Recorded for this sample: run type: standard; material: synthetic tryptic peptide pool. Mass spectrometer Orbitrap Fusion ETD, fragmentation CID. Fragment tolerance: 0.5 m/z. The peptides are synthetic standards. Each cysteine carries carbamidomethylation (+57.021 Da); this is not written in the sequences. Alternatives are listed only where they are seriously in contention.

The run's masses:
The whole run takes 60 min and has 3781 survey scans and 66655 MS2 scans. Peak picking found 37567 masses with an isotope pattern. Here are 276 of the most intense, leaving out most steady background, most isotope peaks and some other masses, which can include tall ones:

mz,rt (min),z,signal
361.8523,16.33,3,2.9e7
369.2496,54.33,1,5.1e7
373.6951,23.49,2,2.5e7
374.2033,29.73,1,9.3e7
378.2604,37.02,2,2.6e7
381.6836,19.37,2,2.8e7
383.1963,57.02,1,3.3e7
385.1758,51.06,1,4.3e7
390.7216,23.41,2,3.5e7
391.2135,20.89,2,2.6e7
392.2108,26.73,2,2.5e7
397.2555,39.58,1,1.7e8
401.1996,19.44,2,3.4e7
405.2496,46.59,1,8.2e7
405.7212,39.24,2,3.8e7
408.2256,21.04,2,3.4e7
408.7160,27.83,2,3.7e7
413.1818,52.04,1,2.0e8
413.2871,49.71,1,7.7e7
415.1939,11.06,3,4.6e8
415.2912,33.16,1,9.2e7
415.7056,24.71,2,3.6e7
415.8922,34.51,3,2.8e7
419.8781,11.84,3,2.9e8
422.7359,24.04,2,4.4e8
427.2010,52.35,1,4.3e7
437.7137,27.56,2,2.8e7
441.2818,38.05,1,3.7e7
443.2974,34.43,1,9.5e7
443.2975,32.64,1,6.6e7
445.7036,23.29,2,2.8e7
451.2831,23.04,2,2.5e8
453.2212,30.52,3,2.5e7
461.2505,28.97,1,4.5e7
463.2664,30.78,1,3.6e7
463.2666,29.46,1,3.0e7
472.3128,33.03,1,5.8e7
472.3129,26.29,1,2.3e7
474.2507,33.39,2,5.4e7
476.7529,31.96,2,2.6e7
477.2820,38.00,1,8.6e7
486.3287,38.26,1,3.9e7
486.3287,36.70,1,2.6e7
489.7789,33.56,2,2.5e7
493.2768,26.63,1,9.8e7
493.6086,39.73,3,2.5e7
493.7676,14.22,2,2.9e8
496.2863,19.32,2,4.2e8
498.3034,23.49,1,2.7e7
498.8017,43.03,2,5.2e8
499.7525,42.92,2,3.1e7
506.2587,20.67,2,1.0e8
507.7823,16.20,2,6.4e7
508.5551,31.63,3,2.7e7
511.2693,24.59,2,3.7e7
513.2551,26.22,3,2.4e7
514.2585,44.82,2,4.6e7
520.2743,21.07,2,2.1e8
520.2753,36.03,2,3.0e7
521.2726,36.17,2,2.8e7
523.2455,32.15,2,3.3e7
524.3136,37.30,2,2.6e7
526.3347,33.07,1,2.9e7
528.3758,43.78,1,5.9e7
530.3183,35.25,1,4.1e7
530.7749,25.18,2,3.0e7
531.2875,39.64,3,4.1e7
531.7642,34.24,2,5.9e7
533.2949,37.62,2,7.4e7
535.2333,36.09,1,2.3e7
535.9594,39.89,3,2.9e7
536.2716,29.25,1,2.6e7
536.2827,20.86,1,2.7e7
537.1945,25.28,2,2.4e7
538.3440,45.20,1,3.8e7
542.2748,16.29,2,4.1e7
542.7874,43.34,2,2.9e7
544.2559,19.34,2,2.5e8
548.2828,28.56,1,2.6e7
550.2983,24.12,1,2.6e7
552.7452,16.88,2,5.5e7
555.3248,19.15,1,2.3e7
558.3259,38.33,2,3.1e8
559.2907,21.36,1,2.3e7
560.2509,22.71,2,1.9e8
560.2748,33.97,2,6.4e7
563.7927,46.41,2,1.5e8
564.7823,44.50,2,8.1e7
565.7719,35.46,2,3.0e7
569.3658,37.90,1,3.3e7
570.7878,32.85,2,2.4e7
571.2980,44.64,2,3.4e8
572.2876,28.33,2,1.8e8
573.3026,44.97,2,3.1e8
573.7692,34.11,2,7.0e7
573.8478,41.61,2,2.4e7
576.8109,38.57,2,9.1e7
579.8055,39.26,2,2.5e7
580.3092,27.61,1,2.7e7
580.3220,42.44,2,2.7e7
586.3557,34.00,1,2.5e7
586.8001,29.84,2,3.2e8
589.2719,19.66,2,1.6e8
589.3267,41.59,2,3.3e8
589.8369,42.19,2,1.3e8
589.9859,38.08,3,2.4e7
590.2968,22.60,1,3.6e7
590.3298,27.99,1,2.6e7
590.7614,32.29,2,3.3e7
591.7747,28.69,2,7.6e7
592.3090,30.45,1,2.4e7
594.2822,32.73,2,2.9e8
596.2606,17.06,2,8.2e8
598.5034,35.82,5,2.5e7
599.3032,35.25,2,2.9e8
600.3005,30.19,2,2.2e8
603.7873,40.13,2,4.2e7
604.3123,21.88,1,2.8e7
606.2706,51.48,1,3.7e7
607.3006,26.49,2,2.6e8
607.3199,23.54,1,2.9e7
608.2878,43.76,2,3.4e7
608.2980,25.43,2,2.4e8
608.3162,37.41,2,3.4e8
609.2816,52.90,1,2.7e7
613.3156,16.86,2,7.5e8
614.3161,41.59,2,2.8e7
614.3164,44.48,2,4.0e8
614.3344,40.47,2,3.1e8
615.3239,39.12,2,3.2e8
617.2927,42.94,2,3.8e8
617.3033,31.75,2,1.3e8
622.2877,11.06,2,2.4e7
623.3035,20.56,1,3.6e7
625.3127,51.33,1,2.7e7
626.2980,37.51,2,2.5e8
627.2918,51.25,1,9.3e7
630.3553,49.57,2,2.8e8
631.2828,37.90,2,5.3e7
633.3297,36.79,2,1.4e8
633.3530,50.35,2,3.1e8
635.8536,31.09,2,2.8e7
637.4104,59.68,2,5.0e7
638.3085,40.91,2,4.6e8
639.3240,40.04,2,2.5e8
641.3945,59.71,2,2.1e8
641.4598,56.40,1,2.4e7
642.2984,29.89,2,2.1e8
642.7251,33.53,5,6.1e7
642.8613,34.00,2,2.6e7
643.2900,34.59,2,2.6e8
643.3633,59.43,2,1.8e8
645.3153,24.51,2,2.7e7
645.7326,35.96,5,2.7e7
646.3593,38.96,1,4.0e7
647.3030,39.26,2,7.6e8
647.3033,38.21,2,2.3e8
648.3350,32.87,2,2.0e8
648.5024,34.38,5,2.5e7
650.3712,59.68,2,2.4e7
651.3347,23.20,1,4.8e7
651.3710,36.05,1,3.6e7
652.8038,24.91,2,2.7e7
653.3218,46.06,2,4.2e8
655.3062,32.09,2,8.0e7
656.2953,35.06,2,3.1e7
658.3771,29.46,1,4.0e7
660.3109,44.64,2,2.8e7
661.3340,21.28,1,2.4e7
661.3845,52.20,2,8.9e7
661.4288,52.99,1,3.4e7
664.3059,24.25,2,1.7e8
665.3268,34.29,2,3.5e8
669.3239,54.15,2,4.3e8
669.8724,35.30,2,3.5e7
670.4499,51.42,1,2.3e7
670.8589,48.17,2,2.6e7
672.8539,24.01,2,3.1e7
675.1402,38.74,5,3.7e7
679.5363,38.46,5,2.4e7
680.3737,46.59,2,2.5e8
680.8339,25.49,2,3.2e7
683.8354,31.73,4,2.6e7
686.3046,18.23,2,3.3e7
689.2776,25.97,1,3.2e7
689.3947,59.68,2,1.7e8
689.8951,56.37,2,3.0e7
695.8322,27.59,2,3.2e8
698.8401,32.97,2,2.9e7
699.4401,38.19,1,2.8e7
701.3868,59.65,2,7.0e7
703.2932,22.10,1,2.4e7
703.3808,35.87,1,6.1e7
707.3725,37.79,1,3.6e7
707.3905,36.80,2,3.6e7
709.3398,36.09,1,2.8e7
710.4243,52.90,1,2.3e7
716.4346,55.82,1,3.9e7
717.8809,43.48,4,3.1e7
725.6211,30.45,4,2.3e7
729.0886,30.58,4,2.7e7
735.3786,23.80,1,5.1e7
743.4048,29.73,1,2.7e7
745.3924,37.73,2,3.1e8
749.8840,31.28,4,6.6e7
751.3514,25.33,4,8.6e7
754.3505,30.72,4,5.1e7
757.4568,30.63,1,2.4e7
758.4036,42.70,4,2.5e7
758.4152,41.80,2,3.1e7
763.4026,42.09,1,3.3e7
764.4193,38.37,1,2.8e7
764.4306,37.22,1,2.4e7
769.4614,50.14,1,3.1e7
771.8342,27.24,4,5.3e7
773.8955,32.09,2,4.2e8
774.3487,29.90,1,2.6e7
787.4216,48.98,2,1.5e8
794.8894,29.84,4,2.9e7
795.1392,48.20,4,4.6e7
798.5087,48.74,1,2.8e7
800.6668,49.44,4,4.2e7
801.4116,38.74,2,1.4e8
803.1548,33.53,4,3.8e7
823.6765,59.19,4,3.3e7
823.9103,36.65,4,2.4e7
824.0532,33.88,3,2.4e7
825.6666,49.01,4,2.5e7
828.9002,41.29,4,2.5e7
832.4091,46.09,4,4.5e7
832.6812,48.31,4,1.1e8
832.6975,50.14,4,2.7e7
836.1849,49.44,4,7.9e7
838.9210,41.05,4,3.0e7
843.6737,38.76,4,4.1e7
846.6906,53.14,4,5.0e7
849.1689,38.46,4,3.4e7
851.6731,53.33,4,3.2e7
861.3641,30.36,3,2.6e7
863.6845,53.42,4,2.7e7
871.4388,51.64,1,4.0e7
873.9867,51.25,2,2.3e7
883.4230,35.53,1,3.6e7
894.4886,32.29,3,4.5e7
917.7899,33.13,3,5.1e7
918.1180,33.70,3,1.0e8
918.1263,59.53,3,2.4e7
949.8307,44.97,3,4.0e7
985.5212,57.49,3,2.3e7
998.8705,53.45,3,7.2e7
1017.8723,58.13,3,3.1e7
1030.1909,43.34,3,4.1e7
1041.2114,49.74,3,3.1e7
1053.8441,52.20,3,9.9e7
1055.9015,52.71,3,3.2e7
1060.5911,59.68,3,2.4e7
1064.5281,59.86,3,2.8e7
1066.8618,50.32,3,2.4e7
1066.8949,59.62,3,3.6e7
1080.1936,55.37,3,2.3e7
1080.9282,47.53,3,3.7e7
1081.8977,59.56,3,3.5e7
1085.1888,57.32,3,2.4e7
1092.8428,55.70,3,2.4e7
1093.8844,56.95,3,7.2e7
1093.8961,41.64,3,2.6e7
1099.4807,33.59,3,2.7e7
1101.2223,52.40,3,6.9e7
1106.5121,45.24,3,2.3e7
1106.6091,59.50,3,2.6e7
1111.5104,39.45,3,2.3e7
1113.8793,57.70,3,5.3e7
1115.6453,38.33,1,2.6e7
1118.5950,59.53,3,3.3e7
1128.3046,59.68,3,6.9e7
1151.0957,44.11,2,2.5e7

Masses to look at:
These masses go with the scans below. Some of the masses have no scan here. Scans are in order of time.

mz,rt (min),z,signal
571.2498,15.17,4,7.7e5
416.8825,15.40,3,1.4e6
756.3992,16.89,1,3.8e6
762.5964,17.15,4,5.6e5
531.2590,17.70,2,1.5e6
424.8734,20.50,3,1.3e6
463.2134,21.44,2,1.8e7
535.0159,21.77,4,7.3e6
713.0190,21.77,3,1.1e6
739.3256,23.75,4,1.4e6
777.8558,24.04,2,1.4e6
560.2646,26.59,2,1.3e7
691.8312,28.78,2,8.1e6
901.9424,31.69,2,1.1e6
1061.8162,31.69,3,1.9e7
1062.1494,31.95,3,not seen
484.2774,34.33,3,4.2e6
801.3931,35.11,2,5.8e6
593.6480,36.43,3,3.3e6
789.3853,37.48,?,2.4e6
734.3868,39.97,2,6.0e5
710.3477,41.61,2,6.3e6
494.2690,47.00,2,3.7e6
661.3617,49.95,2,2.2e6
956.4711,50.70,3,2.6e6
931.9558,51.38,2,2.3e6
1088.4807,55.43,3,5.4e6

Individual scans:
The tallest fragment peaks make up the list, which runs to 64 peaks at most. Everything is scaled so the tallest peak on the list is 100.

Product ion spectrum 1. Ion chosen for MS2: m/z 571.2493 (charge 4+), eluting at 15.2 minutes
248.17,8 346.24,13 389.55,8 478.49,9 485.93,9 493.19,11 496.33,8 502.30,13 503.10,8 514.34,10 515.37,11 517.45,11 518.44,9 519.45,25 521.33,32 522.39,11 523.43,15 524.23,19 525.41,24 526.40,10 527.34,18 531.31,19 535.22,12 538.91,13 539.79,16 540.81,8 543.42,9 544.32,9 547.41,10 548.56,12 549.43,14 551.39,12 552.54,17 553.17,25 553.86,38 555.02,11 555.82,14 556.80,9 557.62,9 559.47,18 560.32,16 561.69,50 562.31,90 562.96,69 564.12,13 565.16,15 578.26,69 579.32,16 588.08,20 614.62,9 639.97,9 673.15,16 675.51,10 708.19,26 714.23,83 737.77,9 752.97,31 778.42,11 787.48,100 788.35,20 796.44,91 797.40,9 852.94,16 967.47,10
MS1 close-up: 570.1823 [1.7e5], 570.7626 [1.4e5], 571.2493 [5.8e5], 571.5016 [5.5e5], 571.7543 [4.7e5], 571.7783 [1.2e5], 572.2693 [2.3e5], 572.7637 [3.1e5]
Peptide: AADSDHPSSAHSDPESLGGTDTK
Estimated probability: 99%
What each peak is: b16-H2O++ 787.48; b16++ 796.44; y21+++ 714.23; y17+++ 562.96; y6 578.26; y5 521.33; b15++ 752.97; b17++ 852.94; y6 13C 579.32; b11++ 538.91; y7++ or y3-NH3 346.24; y8 778.42; y5 13C 522.39; b13++ 639.97; y2 248.17; y8++ 389.55

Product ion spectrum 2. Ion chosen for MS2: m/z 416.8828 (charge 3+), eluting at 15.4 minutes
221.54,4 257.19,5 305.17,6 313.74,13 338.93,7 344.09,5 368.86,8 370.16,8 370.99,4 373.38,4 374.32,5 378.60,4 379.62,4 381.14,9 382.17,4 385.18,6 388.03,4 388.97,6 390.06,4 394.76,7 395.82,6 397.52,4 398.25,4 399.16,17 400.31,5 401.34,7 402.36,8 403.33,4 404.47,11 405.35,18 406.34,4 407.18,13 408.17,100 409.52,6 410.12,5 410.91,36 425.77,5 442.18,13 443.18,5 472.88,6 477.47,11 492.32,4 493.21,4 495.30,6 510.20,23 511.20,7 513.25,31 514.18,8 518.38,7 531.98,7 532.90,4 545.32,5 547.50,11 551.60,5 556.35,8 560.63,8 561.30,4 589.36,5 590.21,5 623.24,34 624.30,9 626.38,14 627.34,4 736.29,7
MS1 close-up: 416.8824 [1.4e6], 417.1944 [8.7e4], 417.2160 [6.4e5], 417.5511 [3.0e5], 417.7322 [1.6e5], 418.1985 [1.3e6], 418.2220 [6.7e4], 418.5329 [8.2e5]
Peptide: HQDELLAHTGK
Estimated probability: 99%
What each peak is: precursor-H2O+++ 410.91; b5 623.24; y5 513.25; b4 510.20; y6 626.38; y6++ 313.74; y4 442.18; y10-H2O++ 547.50; b7++ 404.47; b5 13C 624.30; b3 381.14; y5 13C 514.18; y7++ 370.16; b4 13C 511.20; b6 736.29; y3 305.17; y4 13C 443.18; y6 13C 627.34

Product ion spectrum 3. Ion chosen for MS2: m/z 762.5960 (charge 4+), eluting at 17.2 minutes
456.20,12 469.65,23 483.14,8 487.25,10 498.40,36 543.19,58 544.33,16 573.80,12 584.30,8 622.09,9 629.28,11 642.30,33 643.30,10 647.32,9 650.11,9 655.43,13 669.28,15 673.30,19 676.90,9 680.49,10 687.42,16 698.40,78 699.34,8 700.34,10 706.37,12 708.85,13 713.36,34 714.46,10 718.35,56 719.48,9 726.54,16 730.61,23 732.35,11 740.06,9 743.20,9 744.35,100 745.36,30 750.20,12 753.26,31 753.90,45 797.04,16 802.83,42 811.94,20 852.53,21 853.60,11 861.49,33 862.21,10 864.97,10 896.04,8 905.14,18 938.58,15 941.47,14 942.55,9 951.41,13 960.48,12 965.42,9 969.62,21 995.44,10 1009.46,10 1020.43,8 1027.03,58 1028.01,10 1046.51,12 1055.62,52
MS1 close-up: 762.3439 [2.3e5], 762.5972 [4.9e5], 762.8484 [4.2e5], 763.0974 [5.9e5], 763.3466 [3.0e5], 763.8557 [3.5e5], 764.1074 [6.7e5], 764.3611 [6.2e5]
Peptide: GPASSHCQLAHSSSNTVSEDGPQAVSSGHR
Estimated probability: 99%
What each peak is: b20++ 1027.03; y5 543.19; y21++ or b21++ 1055.62; b24+++ or b16-H2O++ 802.83; y10++ 498.40; y7 713.36; y6 642.30; b17++ 861.49; b9++ or y9++ 469.65; b19++ 969.62; b16++ or y16-H2O++ 811.94; b18++ 905.14; y5 13C 544.33; y9 or b9 938.58; y19++ 951.41; b11++ 573.80; y4 456.20; y6 13C 643.30; b10 1009.46; y10 995.44; y7 13C 714.46

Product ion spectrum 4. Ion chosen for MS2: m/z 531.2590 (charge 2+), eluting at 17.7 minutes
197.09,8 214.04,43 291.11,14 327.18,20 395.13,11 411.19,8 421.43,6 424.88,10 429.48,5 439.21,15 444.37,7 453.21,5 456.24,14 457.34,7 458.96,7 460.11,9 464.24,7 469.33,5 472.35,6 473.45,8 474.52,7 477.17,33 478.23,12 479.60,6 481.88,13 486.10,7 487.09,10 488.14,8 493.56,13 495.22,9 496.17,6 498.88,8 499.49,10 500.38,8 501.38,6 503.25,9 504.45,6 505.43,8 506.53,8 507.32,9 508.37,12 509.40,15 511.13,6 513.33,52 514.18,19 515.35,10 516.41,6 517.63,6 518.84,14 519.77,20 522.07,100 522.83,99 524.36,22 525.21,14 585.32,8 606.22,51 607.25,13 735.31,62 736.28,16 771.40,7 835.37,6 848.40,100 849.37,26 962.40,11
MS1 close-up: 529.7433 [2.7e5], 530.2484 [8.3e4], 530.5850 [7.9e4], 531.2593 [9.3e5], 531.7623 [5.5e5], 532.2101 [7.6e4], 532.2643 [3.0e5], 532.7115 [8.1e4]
Peptide: VNLEEGESGK
Estimated probability: 99%
What each peak is: precursor-H2O++ 522.07; y8 848.40; y7 735.31; y6 606.22; b2 214.04; y5 477.17; y8 13C 849.37; b3 327.18; y7 13C 736.28; b4-NH3 439.21; b4 456.24; y3 291.11; y9++ 481.88; y6 13C 607.25; y5 13C 478.23; y9 962.40; y8++ 424.88; b5 585.32; b2-NH3 197.09; b7 771.40

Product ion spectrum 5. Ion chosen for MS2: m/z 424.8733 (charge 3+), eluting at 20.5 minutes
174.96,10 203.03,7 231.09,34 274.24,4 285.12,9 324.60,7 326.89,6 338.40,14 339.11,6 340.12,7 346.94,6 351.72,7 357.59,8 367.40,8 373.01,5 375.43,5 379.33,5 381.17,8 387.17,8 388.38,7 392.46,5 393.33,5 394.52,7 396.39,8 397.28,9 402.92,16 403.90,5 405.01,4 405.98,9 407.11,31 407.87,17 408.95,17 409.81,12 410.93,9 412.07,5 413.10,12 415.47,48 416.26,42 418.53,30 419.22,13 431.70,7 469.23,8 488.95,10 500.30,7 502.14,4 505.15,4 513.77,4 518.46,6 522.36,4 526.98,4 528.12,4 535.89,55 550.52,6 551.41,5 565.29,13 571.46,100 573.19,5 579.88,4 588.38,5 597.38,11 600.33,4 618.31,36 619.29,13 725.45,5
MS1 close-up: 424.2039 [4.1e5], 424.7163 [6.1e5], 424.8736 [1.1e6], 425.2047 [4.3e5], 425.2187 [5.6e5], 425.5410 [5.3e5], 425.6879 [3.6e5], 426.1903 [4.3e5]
Peptide: MAAHHGAGAFFR
Estimated probability: 99%
What each peak is: y11++ 571.46; y10++ 535.89; b9++ 402.92; b7++ 338.40; y5 597.38; y1 174.96; y11+++ 381.17; y10+++ 357.59; y3 469.23; b2 203.03; y9++ 500.30; y8++ 431.70

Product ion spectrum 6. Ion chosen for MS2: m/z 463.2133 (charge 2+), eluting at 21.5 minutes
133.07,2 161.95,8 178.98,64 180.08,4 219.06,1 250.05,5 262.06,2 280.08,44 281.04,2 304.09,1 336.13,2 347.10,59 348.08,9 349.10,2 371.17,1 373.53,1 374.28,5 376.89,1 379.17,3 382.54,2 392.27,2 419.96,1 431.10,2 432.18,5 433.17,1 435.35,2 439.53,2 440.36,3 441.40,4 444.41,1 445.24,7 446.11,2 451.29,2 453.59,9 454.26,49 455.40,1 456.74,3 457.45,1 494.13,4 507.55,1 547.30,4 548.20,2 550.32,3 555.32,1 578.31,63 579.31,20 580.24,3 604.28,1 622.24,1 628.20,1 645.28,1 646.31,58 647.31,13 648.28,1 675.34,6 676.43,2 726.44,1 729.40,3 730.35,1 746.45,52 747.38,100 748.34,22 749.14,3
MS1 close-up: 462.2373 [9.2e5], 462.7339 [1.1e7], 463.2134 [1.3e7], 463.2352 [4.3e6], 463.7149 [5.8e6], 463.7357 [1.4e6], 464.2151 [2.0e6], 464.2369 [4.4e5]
Peptide: RFGADVTC
Estimated probability: 99%
What each peak is: b7 747.38; y1 178.98; b6 646.31; precursor-H2O++ 454.26; y2 280.08; b7 13C 748.34; b6 13C 647.31; b4 432.18; y4 494.13; y3 379.17; b7-H2O 729.40; b4 13C 433.17

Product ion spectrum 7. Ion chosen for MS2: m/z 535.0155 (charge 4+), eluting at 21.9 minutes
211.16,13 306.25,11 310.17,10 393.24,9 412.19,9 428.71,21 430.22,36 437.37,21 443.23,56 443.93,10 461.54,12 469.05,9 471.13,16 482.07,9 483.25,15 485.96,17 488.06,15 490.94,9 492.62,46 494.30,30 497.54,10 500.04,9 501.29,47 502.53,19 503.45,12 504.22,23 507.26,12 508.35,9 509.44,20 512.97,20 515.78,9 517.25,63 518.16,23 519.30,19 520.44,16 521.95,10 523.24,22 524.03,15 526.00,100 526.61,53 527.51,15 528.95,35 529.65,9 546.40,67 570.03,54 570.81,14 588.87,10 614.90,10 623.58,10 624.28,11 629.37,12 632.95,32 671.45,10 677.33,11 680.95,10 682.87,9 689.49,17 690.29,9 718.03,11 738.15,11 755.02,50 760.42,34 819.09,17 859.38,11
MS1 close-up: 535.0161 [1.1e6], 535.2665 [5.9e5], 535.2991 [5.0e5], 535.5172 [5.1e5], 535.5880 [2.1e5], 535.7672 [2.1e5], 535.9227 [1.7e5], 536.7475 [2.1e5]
Peptide: PSSSLSSGHVHSTPFQAGTPR
Estimated probability: 99%
What each peak is: b16+++ 546.40; b17+++ 570.03; b15++ 755.02; y5 501.29; y4 430.22; b13++ 632.95; b16++ 819.09; y5-H2O 483.25; y6 629.37; y13++ 718.03

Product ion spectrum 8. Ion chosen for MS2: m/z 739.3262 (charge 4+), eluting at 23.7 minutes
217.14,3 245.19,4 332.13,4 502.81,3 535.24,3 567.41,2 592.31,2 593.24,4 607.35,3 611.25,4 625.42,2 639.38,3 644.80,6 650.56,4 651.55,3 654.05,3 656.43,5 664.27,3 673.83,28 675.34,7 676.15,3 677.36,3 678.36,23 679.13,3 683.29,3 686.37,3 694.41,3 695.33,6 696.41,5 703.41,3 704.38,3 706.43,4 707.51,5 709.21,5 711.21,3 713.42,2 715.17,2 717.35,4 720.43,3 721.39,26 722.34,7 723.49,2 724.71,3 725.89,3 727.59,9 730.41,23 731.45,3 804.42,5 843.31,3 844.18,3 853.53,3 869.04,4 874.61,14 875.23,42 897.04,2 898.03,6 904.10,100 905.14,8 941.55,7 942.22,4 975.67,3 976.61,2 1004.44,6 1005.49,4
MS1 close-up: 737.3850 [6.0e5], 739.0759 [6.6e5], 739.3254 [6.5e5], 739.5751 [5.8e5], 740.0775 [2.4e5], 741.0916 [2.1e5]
Peptide: MLSPDQAADSDHPSSAHSDPESLGGTDTK at M+1
Estimated probability: 90%
What each peak is: y27+++ 904.10; b17++ 874.61; b3 332.13; b2 245.19; a2 217.14

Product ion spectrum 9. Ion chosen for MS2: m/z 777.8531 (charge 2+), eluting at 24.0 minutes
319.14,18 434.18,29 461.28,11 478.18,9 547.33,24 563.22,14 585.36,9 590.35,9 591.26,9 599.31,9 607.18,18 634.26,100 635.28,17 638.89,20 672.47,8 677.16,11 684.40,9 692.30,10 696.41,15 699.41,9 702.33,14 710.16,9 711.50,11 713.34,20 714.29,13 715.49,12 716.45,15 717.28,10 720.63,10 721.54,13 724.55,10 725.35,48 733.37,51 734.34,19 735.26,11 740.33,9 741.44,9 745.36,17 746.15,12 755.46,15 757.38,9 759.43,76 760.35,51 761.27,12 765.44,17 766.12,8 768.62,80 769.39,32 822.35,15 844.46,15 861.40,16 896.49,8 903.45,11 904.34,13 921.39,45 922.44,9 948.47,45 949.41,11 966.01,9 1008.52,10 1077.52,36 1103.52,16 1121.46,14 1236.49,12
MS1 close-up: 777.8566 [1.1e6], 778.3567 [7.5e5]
Peptide: YDAQESQVSLDGRS
Estimated probability: 99%
What each peak is: y6 634.26; precursor-H2O++ 768.62; y7 733.37; b13++ 725.35; y9 948.47; b8 921.39; y10 1077.52; y4 434.18; y5 547.33; y12++ 638.89; y7 13C 734.34; y3 319.14; b5 607.18; y6 13C 635.28; y8 861.40; b10-H2O 1103.52; y13++ 696.41; b7 822.35; b10 1121.46; b8-NH3 904.34; b11 1236.49; b8-H2O 903.45; y9 13C 949.41; b6-NH3 677.16; b9 1008.52; b4 478.18; b8 13C 922.44

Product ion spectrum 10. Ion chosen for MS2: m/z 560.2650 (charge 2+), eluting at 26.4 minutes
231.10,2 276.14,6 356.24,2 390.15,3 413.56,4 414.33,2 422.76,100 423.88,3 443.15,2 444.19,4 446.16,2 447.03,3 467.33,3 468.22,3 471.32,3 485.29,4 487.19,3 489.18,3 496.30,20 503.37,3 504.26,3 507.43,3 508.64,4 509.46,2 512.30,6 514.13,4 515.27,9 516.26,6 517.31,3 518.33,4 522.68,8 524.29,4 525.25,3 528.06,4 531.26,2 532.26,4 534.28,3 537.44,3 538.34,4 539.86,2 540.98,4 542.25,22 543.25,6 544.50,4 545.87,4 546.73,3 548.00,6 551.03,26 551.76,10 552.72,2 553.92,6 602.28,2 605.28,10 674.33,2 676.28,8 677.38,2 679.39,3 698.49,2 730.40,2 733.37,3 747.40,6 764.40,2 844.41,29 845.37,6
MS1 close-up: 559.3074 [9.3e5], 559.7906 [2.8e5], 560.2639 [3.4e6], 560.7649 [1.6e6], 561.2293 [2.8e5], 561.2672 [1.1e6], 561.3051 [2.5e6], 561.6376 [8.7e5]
Peptide: AGFPAASQYAH
Estimated probability: 99%
What each peak is: y8++ 422.76; y8 844.41; precursor-H2O++ 551.03; y9++ 496.30; y5 605.28; b6 515.27; y6 676.28; y8 13C 845.37; b3 276.14; y7 747.40; b5 444.19; y4 518.33; y3 390.15; b8 730.40; y6 13C 677.38; b7 602.28

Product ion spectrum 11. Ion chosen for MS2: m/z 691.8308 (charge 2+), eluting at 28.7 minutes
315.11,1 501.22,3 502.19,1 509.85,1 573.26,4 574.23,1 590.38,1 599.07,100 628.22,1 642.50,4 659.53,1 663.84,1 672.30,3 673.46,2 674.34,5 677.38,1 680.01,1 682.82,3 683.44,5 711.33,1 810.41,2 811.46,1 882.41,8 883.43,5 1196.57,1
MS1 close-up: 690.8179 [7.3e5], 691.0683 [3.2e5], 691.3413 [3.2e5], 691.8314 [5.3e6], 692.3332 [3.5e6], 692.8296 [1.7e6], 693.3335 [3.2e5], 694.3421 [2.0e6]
Peptide: VSPGCPIVGTHVC
Estimated probability: 90%
What each peak is: y11++ 599.07; y8 882.41; y8 13C 883.43; y5 573.26; y12++ 642.50; y6 672.30; precursor-H2O++ 682.82; b5 501.22; b8 810.41; b8 13C 811.46; y5 13C 574.23; b7 711.33; b5 13C 502.19

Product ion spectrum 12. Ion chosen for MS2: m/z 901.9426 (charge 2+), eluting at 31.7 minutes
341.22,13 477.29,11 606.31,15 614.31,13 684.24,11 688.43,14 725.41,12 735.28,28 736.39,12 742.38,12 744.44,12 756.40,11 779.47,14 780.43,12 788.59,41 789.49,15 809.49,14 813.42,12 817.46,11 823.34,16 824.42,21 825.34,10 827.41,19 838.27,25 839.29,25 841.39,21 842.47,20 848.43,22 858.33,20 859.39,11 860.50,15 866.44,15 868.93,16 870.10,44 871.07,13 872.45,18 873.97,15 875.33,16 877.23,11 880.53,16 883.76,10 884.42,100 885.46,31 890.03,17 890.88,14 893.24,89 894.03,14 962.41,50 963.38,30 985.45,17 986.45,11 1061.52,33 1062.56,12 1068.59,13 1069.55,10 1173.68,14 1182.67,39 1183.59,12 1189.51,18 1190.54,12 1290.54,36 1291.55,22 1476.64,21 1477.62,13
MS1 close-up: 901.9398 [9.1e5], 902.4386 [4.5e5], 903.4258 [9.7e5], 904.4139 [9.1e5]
Against scan 4, this peptide measures about 741.37 Da heavier. Shared peaks include that scan's y5, y6, y7, y8 and y9. Shifted by that mass: scan 4's b3 to 1068.59 (b10 here).
Peptide: LNVGETQVNLEEGESGK
Estimated probability: 99%
What each peak is: precursor-H2O++ 893.24; y9 962.41; y15++ 788.59; y12 1290.54; y10 1061.52; y9 13C 963.38; y7 735.28; y8 848.43; y12 13C 1291.55; y14 1476.64; b8-NH3 824.42; b8 841.39; y11 1189.51; b8-H2O 823.34; y6 606.31; y14 13C 1477.62; b10 1068.59; b6 614.31; a8 813.42; y11 13C 1190.54; y10 13C 1062.56; b7 742.38; y7 13C 736.39; b7-NH3 725.41; y5 477.29; b8-NH3 13C 825.34; b10 13C 1069.55

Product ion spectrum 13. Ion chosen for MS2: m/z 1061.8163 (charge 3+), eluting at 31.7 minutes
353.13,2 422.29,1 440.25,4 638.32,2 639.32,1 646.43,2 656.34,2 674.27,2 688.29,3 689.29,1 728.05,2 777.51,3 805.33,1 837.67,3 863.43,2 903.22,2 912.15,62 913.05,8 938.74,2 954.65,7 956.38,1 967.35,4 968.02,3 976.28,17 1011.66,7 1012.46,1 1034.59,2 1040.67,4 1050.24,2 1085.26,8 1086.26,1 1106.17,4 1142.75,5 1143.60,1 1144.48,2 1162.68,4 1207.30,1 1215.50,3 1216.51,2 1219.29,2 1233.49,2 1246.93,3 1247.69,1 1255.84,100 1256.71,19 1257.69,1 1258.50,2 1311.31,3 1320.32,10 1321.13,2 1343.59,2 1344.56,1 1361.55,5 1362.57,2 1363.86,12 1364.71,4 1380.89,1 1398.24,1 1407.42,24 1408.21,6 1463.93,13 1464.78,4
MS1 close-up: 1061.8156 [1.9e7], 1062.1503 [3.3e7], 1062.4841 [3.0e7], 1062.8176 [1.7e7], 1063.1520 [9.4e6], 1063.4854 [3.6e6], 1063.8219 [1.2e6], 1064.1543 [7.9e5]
Peptide: EQISSEPEDFAQPGDVYSQRDVTGTGENK
Estimated probability: 99%
What each peak is: y23++ 1255.84; y17++ 912.15; y26++ 1407.42; y18++ or y27+++ 976.28; y27++ 1463.93; y25++ 1363.86; y24++ 1320.32; y20++ 1085.26; y19++ 1011.66; b12 1361.55; y21++ 1142.75; b10 1162.68; b4-H2O 440.25; b11-H2O 1215.50; y7-H2O 688.29; y23+++ 837.67; y14++ 777.51; b6 674.27; b12 13C 1362.57; b10-H2O 1144.48; y13++ 728.05; b6-H2O 656.34; b3-H2O 353.13; b11-H2O 13C 1216.51; y7-H2O 13C 689.29

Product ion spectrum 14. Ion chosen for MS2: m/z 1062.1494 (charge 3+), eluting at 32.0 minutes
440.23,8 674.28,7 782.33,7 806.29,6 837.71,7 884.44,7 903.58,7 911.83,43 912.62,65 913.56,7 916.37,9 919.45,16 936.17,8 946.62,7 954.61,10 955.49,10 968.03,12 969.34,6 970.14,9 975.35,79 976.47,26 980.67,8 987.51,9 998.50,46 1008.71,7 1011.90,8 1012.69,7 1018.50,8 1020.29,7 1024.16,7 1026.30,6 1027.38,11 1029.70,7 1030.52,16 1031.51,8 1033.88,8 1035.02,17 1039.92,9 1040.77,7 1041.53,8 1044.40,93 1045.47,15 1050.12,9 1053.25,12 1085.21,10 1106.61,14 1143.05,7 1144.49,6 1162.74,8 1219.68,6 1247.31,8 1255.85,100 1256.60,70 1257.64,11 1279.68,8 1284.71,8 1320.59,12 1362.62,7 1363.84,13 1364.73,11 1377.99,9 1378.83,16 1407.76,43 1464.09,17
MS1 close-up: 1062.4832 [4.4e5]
Compared with scan 13, this peptide measures about 1.00 Da heavier. Recurring here: that scan's b6, y17++, y19++, y21++, y23++, y24++, y26++ and y27++.
Peptide: EQISSEPEDFAQ[Deamidated]PGDVYSQRDVTGTGENK
Estimated probability: 55%
Lower-ranked matches: EQISSEPEDFAQPGDVYSQRDVTGTGEN[Deamidated]K [20%]; EQISSEPEDFAQPGDVYSQ[Deamidated]RDVTGTGENK [10%]
Too few site-determining ions to place the modification firmly.
What each peak is for the first candidate: y23++ 1255.85; b9-NH3 998.50; y26++ 1407.76; y17++ 911.83; y27++ 1464.09; y24++ 1320.59; a9 987.51; y19++ 1011.90; y23-H2O++ 1247.31; b4-H2O 440.23; y21++ 1143.05; b12 1362.62; b6 674.28; b10-H2O 1144.49

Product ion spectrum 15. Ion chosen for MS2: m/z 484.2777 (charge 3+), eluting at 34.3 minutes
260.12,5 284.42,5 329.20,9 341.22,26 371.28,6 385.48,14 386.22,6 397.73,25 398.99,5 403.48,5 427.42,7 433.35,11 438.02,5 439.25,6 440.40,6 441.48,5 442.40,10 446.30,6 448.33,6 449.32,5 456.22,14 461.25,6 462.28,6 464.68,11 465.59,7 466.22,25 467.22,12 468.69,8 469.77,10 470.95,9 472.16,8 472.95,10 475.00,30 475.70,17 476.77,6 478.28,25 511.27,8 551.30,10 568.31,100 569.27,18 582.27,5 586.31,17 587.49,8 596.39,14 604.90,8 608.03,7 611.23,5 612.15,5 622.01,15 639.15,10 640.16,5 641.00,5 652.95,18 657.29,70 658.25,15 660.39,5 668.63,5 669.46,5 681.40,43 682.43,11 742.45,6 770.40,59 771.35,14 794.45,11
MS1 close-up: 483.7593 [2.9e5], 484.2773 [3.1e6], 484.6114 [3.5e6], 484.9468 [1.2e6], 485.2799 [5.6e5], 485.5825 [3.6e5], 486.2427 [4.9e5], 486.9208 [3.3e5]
Peptide: HAYTLALLGNHLK
Estimated probability: 99%
What each peak is: y5 568.31; b6 or y12++ 657.29; b7 770.40; y6 681.40; y6++ 341.22; y7++ 397.73; precursor-H2O+++ 478.28; y5 13C 569.27; b12++ 652.95; b5 586.31; y11++ 622.01; b11++ 596.39; b7 13C 771.35; y6 13C 682.43; y7 794.45; y8++ or b8-H2O++ 433.35; y5-NH3 551.30; b8++ 442.40; b6++ 329.20; b5 13C 587.49; y4 511.27; y2 260.12

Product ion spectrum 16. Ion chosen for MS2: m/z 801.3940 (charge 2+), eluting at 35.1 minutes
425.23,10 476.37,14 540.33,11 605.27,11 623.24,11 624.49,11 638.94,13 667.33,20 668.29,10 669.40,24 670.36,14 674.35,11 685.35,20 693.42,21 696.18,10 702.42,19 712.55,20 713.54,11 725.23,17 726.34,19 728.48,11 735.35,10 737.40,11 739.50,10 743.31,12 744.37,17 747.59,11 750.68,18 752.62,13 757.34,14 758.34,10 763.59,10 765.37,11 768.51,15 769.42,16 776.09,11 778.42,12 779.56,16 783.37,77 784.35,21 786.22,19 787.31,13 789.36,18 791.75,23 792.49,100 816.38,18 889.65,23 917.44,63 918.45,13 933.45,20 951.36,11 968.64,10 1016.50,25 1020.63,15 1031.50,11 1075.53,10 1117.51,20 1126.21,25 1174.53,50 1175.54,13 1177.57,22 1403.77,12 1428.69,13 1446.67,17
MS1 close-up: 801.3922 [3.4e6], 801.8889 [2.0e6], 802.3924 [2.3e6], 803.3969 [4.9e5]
Peptide: TPTQGTVTFEDVAVH
Estimated probability: 99%
What each peak is: precursor-H2O++ 792.49; y8 917.44; y11 1174.53; y9 1016.50; y6 669.40; b11 1177.57; b7 685.35; y10 1117.51; b7-H2O 667.33; b9 933.45; y13++ 702.42; y7 816.38; b14 1446.67; b8-NH3 769.42; y6 13C 670.36; b14-H2O 1428.69; y8 13C 918.45; y11 13C 1175.54; y13 1403.77; y5 540.33; y4 425.23

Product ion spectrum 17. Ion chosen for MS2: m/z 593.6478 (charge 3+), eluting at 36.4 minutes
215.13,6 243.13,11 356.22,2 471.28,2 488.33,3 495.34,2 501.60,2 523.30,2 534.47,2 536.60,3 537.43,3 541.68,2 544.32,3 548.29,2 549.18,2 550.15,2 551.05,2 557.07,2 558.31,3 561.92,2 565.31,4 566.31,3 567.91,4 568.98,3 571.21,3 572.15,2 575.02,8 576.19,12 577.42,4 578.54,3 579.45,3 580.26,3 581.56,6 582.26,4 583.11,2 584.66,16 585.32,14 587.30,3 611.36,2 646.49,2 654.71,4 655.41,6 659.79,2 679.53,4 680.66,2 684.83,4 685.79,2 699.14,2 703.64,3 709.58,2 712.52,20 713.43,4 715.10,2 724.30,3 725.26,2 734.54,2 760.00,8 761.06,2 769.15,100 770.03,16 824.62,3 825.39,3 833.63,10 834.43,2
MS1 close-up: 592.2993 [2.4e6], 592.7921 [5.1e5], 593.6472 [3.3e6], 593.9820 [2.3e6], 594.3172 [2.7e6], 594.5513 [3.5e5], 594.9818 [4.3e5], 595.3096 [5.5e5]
Peptide: LELDSSGHLDGPGGAILK
Estimated probability: 99%
What each peak is: y16++ 769.15; y8 or y15++ 712.52; b2 243.13; y17++ 833.63; a2 215.13; y7 655.41; b4 471.28

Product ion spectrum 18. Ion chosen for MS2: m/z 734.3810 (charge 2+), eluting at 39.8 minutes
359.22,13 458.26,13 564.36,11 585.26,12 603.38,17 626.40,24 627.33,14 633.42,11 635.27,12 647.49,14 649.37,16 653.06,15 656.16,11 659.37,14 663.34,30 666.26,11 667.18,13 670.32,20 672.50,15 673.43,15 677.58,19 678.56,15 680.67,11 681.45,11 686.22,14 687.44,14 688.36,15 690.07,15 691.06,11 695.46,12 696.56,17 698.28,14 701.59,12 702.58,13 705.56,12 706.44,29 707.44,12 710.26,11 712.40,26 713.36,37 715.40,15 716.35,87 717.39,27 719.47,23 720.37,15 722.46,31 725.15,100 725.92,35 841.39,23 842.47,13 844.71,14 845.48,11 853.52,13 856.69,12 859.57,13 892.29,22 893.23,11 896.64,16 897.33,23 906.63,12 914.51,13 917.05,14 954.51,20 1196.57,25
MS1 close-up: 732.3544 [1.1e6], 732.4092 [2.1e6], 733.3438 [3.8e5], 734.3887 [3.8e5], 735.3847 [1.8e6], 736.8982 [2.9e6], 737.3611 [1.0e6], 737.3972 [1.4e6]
Peptide: SPSLELQSPAWPR
Estimated probability: 99%
What each peak is: precursor-H2O++ 725.15; y6 713.36; b11 or y10 1196.57; y5 626.40; y7 841.39; y8 954.51; y3 458.26

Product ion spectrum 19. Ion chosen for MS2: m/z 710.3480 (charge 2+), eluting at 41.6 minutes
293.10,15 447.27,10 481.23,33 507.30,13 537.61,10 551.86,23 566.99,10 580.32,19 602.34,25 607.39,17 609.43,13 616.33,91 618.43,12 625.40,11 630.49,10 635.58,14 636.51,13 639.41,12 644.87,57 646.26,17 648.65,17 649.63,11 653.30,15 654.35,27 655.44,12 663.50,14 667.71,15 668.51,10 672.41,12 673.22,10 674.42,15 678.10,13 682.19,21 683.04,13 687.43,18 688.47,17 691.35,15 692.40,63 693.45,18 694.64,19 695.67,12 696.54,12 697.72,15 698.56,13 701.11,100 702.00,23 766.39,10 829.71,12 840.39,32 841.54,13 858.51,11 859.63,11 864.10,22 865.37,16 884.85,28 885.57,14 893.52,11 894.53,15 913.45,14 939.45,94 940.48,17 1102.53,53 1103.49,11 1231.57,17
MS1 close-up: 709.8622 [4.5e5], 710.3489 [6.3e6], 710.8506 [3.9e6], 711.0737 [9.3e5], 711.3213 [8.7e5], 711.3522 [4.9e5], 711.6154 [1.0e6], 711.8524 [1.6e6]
Peptide: ALGHGAFGEVYEGL
Estimated probability: 99%
What each peak is: precursor-H2O++ 701.11; b10 939.45; b12++ 616.33; b13++ 644.87; b11 1102.53; y4 481.23; b9 840.39; b7 654.35; y5 580.32; b12 1231.57; b10 13C 940.48; y6-H2O 691.35; y8 913.45; b9 13C 841.54; b6 507.30; b7 13C 655.44; y12++ 618.43; b11 13C 1103.49; y7 766.39

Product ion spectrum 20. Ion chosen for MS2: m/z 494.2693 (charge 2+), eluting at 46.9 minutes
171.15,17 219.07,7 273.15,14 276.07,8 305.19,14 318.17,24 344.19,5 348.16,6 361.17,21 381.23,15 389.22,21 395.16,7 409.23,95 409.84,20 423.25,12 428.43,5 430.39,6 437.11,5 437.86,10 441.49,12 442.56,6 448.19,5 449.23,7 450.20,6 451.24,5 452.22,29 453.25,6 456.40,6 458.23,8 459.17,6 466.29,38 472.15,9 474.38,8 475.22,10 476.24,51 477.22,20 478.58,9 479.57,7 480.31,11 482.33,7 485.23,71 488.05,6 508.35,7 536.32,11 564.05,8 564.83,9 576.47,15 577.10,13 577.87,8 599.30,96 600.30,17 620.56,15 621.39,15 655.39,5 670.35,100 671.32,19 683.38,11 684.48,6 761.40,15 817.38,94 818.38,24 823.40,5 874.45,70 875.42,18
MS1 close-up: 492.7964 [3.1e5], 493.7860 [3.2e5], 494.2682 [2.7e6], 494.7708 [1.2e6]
Peptide: LGFAFFGTK
Estimated probability: 99%
What each peak is: y6 670.35; y5 599.30; y7++ 409.23; y7 817.38; precursor-H2O++ 485.23; y8 874.45; y4 452.22; b3 318.17; y7 13C 818.38; b4 389.22; y6 13C 671.32; y8 13C 875.42; y5 13C 600.30; b2 171.15; y3 305.19; b5 536.32; b6 683.38; y8++ 437.86; a5 508.35; y4 13C 453.25; b6 13C 684.48; a6 655.39; b8-H2O 823.40

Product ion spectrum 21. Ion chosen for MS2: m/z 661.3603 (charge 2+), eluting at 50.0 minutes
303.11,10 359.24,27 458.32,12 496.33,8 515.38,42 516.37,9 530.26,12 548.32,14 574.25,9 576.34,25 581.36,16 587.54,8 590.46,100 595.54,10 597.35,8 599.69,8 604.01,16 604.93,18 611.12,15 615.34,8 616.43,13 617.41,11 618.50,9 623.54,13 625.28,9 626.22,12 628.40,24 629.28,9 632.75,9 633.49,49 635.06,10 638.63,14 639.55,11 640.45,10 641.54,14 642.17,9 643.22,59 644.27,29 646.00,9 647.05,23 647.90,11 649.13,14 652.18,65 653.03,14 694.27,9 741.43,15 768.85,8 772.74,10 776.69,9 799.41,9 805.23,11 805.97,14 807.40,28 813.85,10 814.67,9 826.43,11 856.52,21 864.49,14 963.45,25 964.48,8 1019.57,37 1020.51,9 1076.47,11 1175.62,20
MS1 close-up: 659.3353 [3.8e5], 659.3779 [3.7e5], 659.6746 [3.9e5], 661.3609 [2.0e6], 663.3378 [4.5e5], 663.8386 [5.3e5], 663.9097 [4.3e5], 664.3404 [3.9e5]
Peptide: AACYDLLGVLVK
Estimated probability: 99%
What each peak is: y10++ 590.46; precursor-H2O++ 652.18; y5 515.38; y9 1019.57; b7 807.40; y3 359.24; b9 963.45; y6 628.40; y8 856.52; b11 1175.62; y7 741.43; b8 864.49; y4 458.32; b10 1076.47; b3 303.11; b6 694.27; y9 13C 1020.51; y6 13C 629.28; y5 13C 516.37; b9 13C 964.48

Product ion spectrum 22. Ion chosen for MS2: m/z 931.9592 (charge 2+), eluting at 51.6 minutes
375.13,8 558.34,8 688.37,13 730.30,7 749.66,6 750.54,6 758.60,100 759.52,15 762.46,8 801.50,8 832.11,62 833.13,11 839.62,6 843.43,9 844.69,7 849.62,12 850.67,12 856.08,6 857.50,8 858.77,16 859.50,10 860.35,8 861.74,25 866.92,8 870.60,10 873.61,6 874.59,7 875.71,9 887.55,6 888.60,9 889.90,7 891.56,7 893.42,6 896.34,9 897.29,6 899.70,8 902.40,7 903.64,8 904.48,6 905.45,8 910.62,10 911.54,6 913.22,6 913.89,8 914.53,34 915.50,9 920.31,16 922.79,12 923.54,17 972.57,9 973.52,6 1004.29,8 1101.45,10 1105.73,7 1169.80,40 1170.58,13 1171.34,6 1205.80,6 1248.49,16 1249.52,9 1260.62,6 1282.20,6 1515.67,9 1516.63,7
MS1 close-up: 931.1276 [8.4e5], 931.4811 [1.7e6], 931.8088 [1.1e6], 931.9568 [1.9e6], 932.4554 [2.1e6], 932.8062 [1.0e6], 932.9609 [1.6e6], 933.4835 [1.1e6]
Peptide: SIFPGLFEIHQGNFQE
Estimated probability: 99%
What each peak is: y13++ 758.60; y14++ 832.11; y10 1248.49; precursor-H2O++ 922.79; y7 859.50; y9 1101.45; y15++ 888.60; y10 13C 1249.52; y13 1515.67; y8 972.57; b7 762.46; y13 13C 1516.63; b8 891.56; b8-H2O 873.61; y8 13C 973.52

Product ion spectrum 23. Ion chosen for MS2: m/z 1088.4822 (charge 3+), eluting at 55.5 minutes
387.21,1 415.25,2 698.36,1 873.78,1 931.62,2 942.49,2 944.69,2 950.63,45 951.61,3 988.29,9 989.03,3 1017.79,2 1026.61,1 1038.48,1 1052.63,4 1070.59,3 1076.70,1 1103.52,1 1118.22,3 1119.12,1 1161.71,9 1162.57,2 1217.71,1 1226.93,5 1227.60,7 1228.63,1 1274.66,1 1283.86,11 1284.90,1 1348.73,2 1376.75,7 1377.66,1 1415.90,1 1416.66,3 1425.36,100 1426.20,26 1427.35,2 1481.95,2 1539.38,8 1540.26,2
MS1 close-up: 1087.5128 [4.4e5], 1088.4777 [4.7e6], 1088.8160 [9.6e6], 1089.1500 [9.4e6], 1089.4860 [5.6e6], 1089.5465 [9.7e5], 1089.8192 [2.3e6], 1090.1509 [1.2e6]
Peptide: SVDLPGELMSMEIDLEDDVHSSSANNTSDR
Estimated probability: 99%
What each peak is: y26++ 1425.36; y26+++ 950.63; y23++ 1283.86; y21++ 1161.71; y18++ or y27+++ 988.29; y28++ 1539.38; y25++ 1376.75; y22++ 1226.93; y19++ 1052.63; y20++ 1118.22; y17++ 931.62; y27++ 1481.95

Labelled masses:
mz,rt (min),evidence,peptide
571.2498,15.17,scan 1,AADSDHPSSAHSDPESLGGTDTK
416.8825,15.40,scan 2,HQDELLAHTGK
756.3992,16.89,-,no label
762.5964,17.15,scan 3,GPASSHCQLAHSSSNTVSEDGPQAVSSGHR
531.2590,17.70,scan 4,VNLEEGESGK
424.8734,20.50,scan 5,MAAHHGAGAFFR
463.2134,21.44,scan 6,RFGADVTC
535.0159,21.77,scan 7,PSSSLSSGHVHSTPFQAGTPR
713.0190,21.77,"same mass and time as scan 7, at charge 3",PSSSLSSGHVHSTPFQAGTPR
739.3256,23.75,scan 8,MLSPDQAADSDHPSSAHSDPESLGGTDTK at M+1
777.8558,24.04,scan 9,YDAQESQVSLDGRS
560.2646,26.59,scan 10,AGFPAASQYAH
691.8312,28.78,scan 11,VSPGCPIVGTHVC
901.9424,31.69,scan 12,LNVGETQVNLEEGESGK
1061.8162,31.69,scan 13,EQISSEPEDFAQPGDVYSQRDVTGTGENK
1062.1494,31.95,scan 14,EQISSEPEDFAQ[Deamidated]PGDVYSQRDVTGTGENK (site uncertain)
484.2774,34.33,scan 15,HAYTLALLGNHLK
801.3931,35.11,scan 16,TPTQGTVTFEDVAVH
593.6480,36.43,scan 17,LELDSSGHLDGPGGAILK
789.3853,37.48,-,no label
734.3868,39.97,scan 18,SPSLELQSPAWPR
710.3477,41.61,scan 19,ALGHGAFGEVYEGL
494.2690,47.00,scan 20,LGFAFFGTK
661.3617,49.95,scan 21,AACYDLLGVLVK
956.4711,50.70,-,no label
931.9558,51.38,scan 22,SIFPGLFEIHQGNFQE
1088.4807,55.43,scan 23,SVDLPGELMSMEIDLEDDVHSSSANNTSDR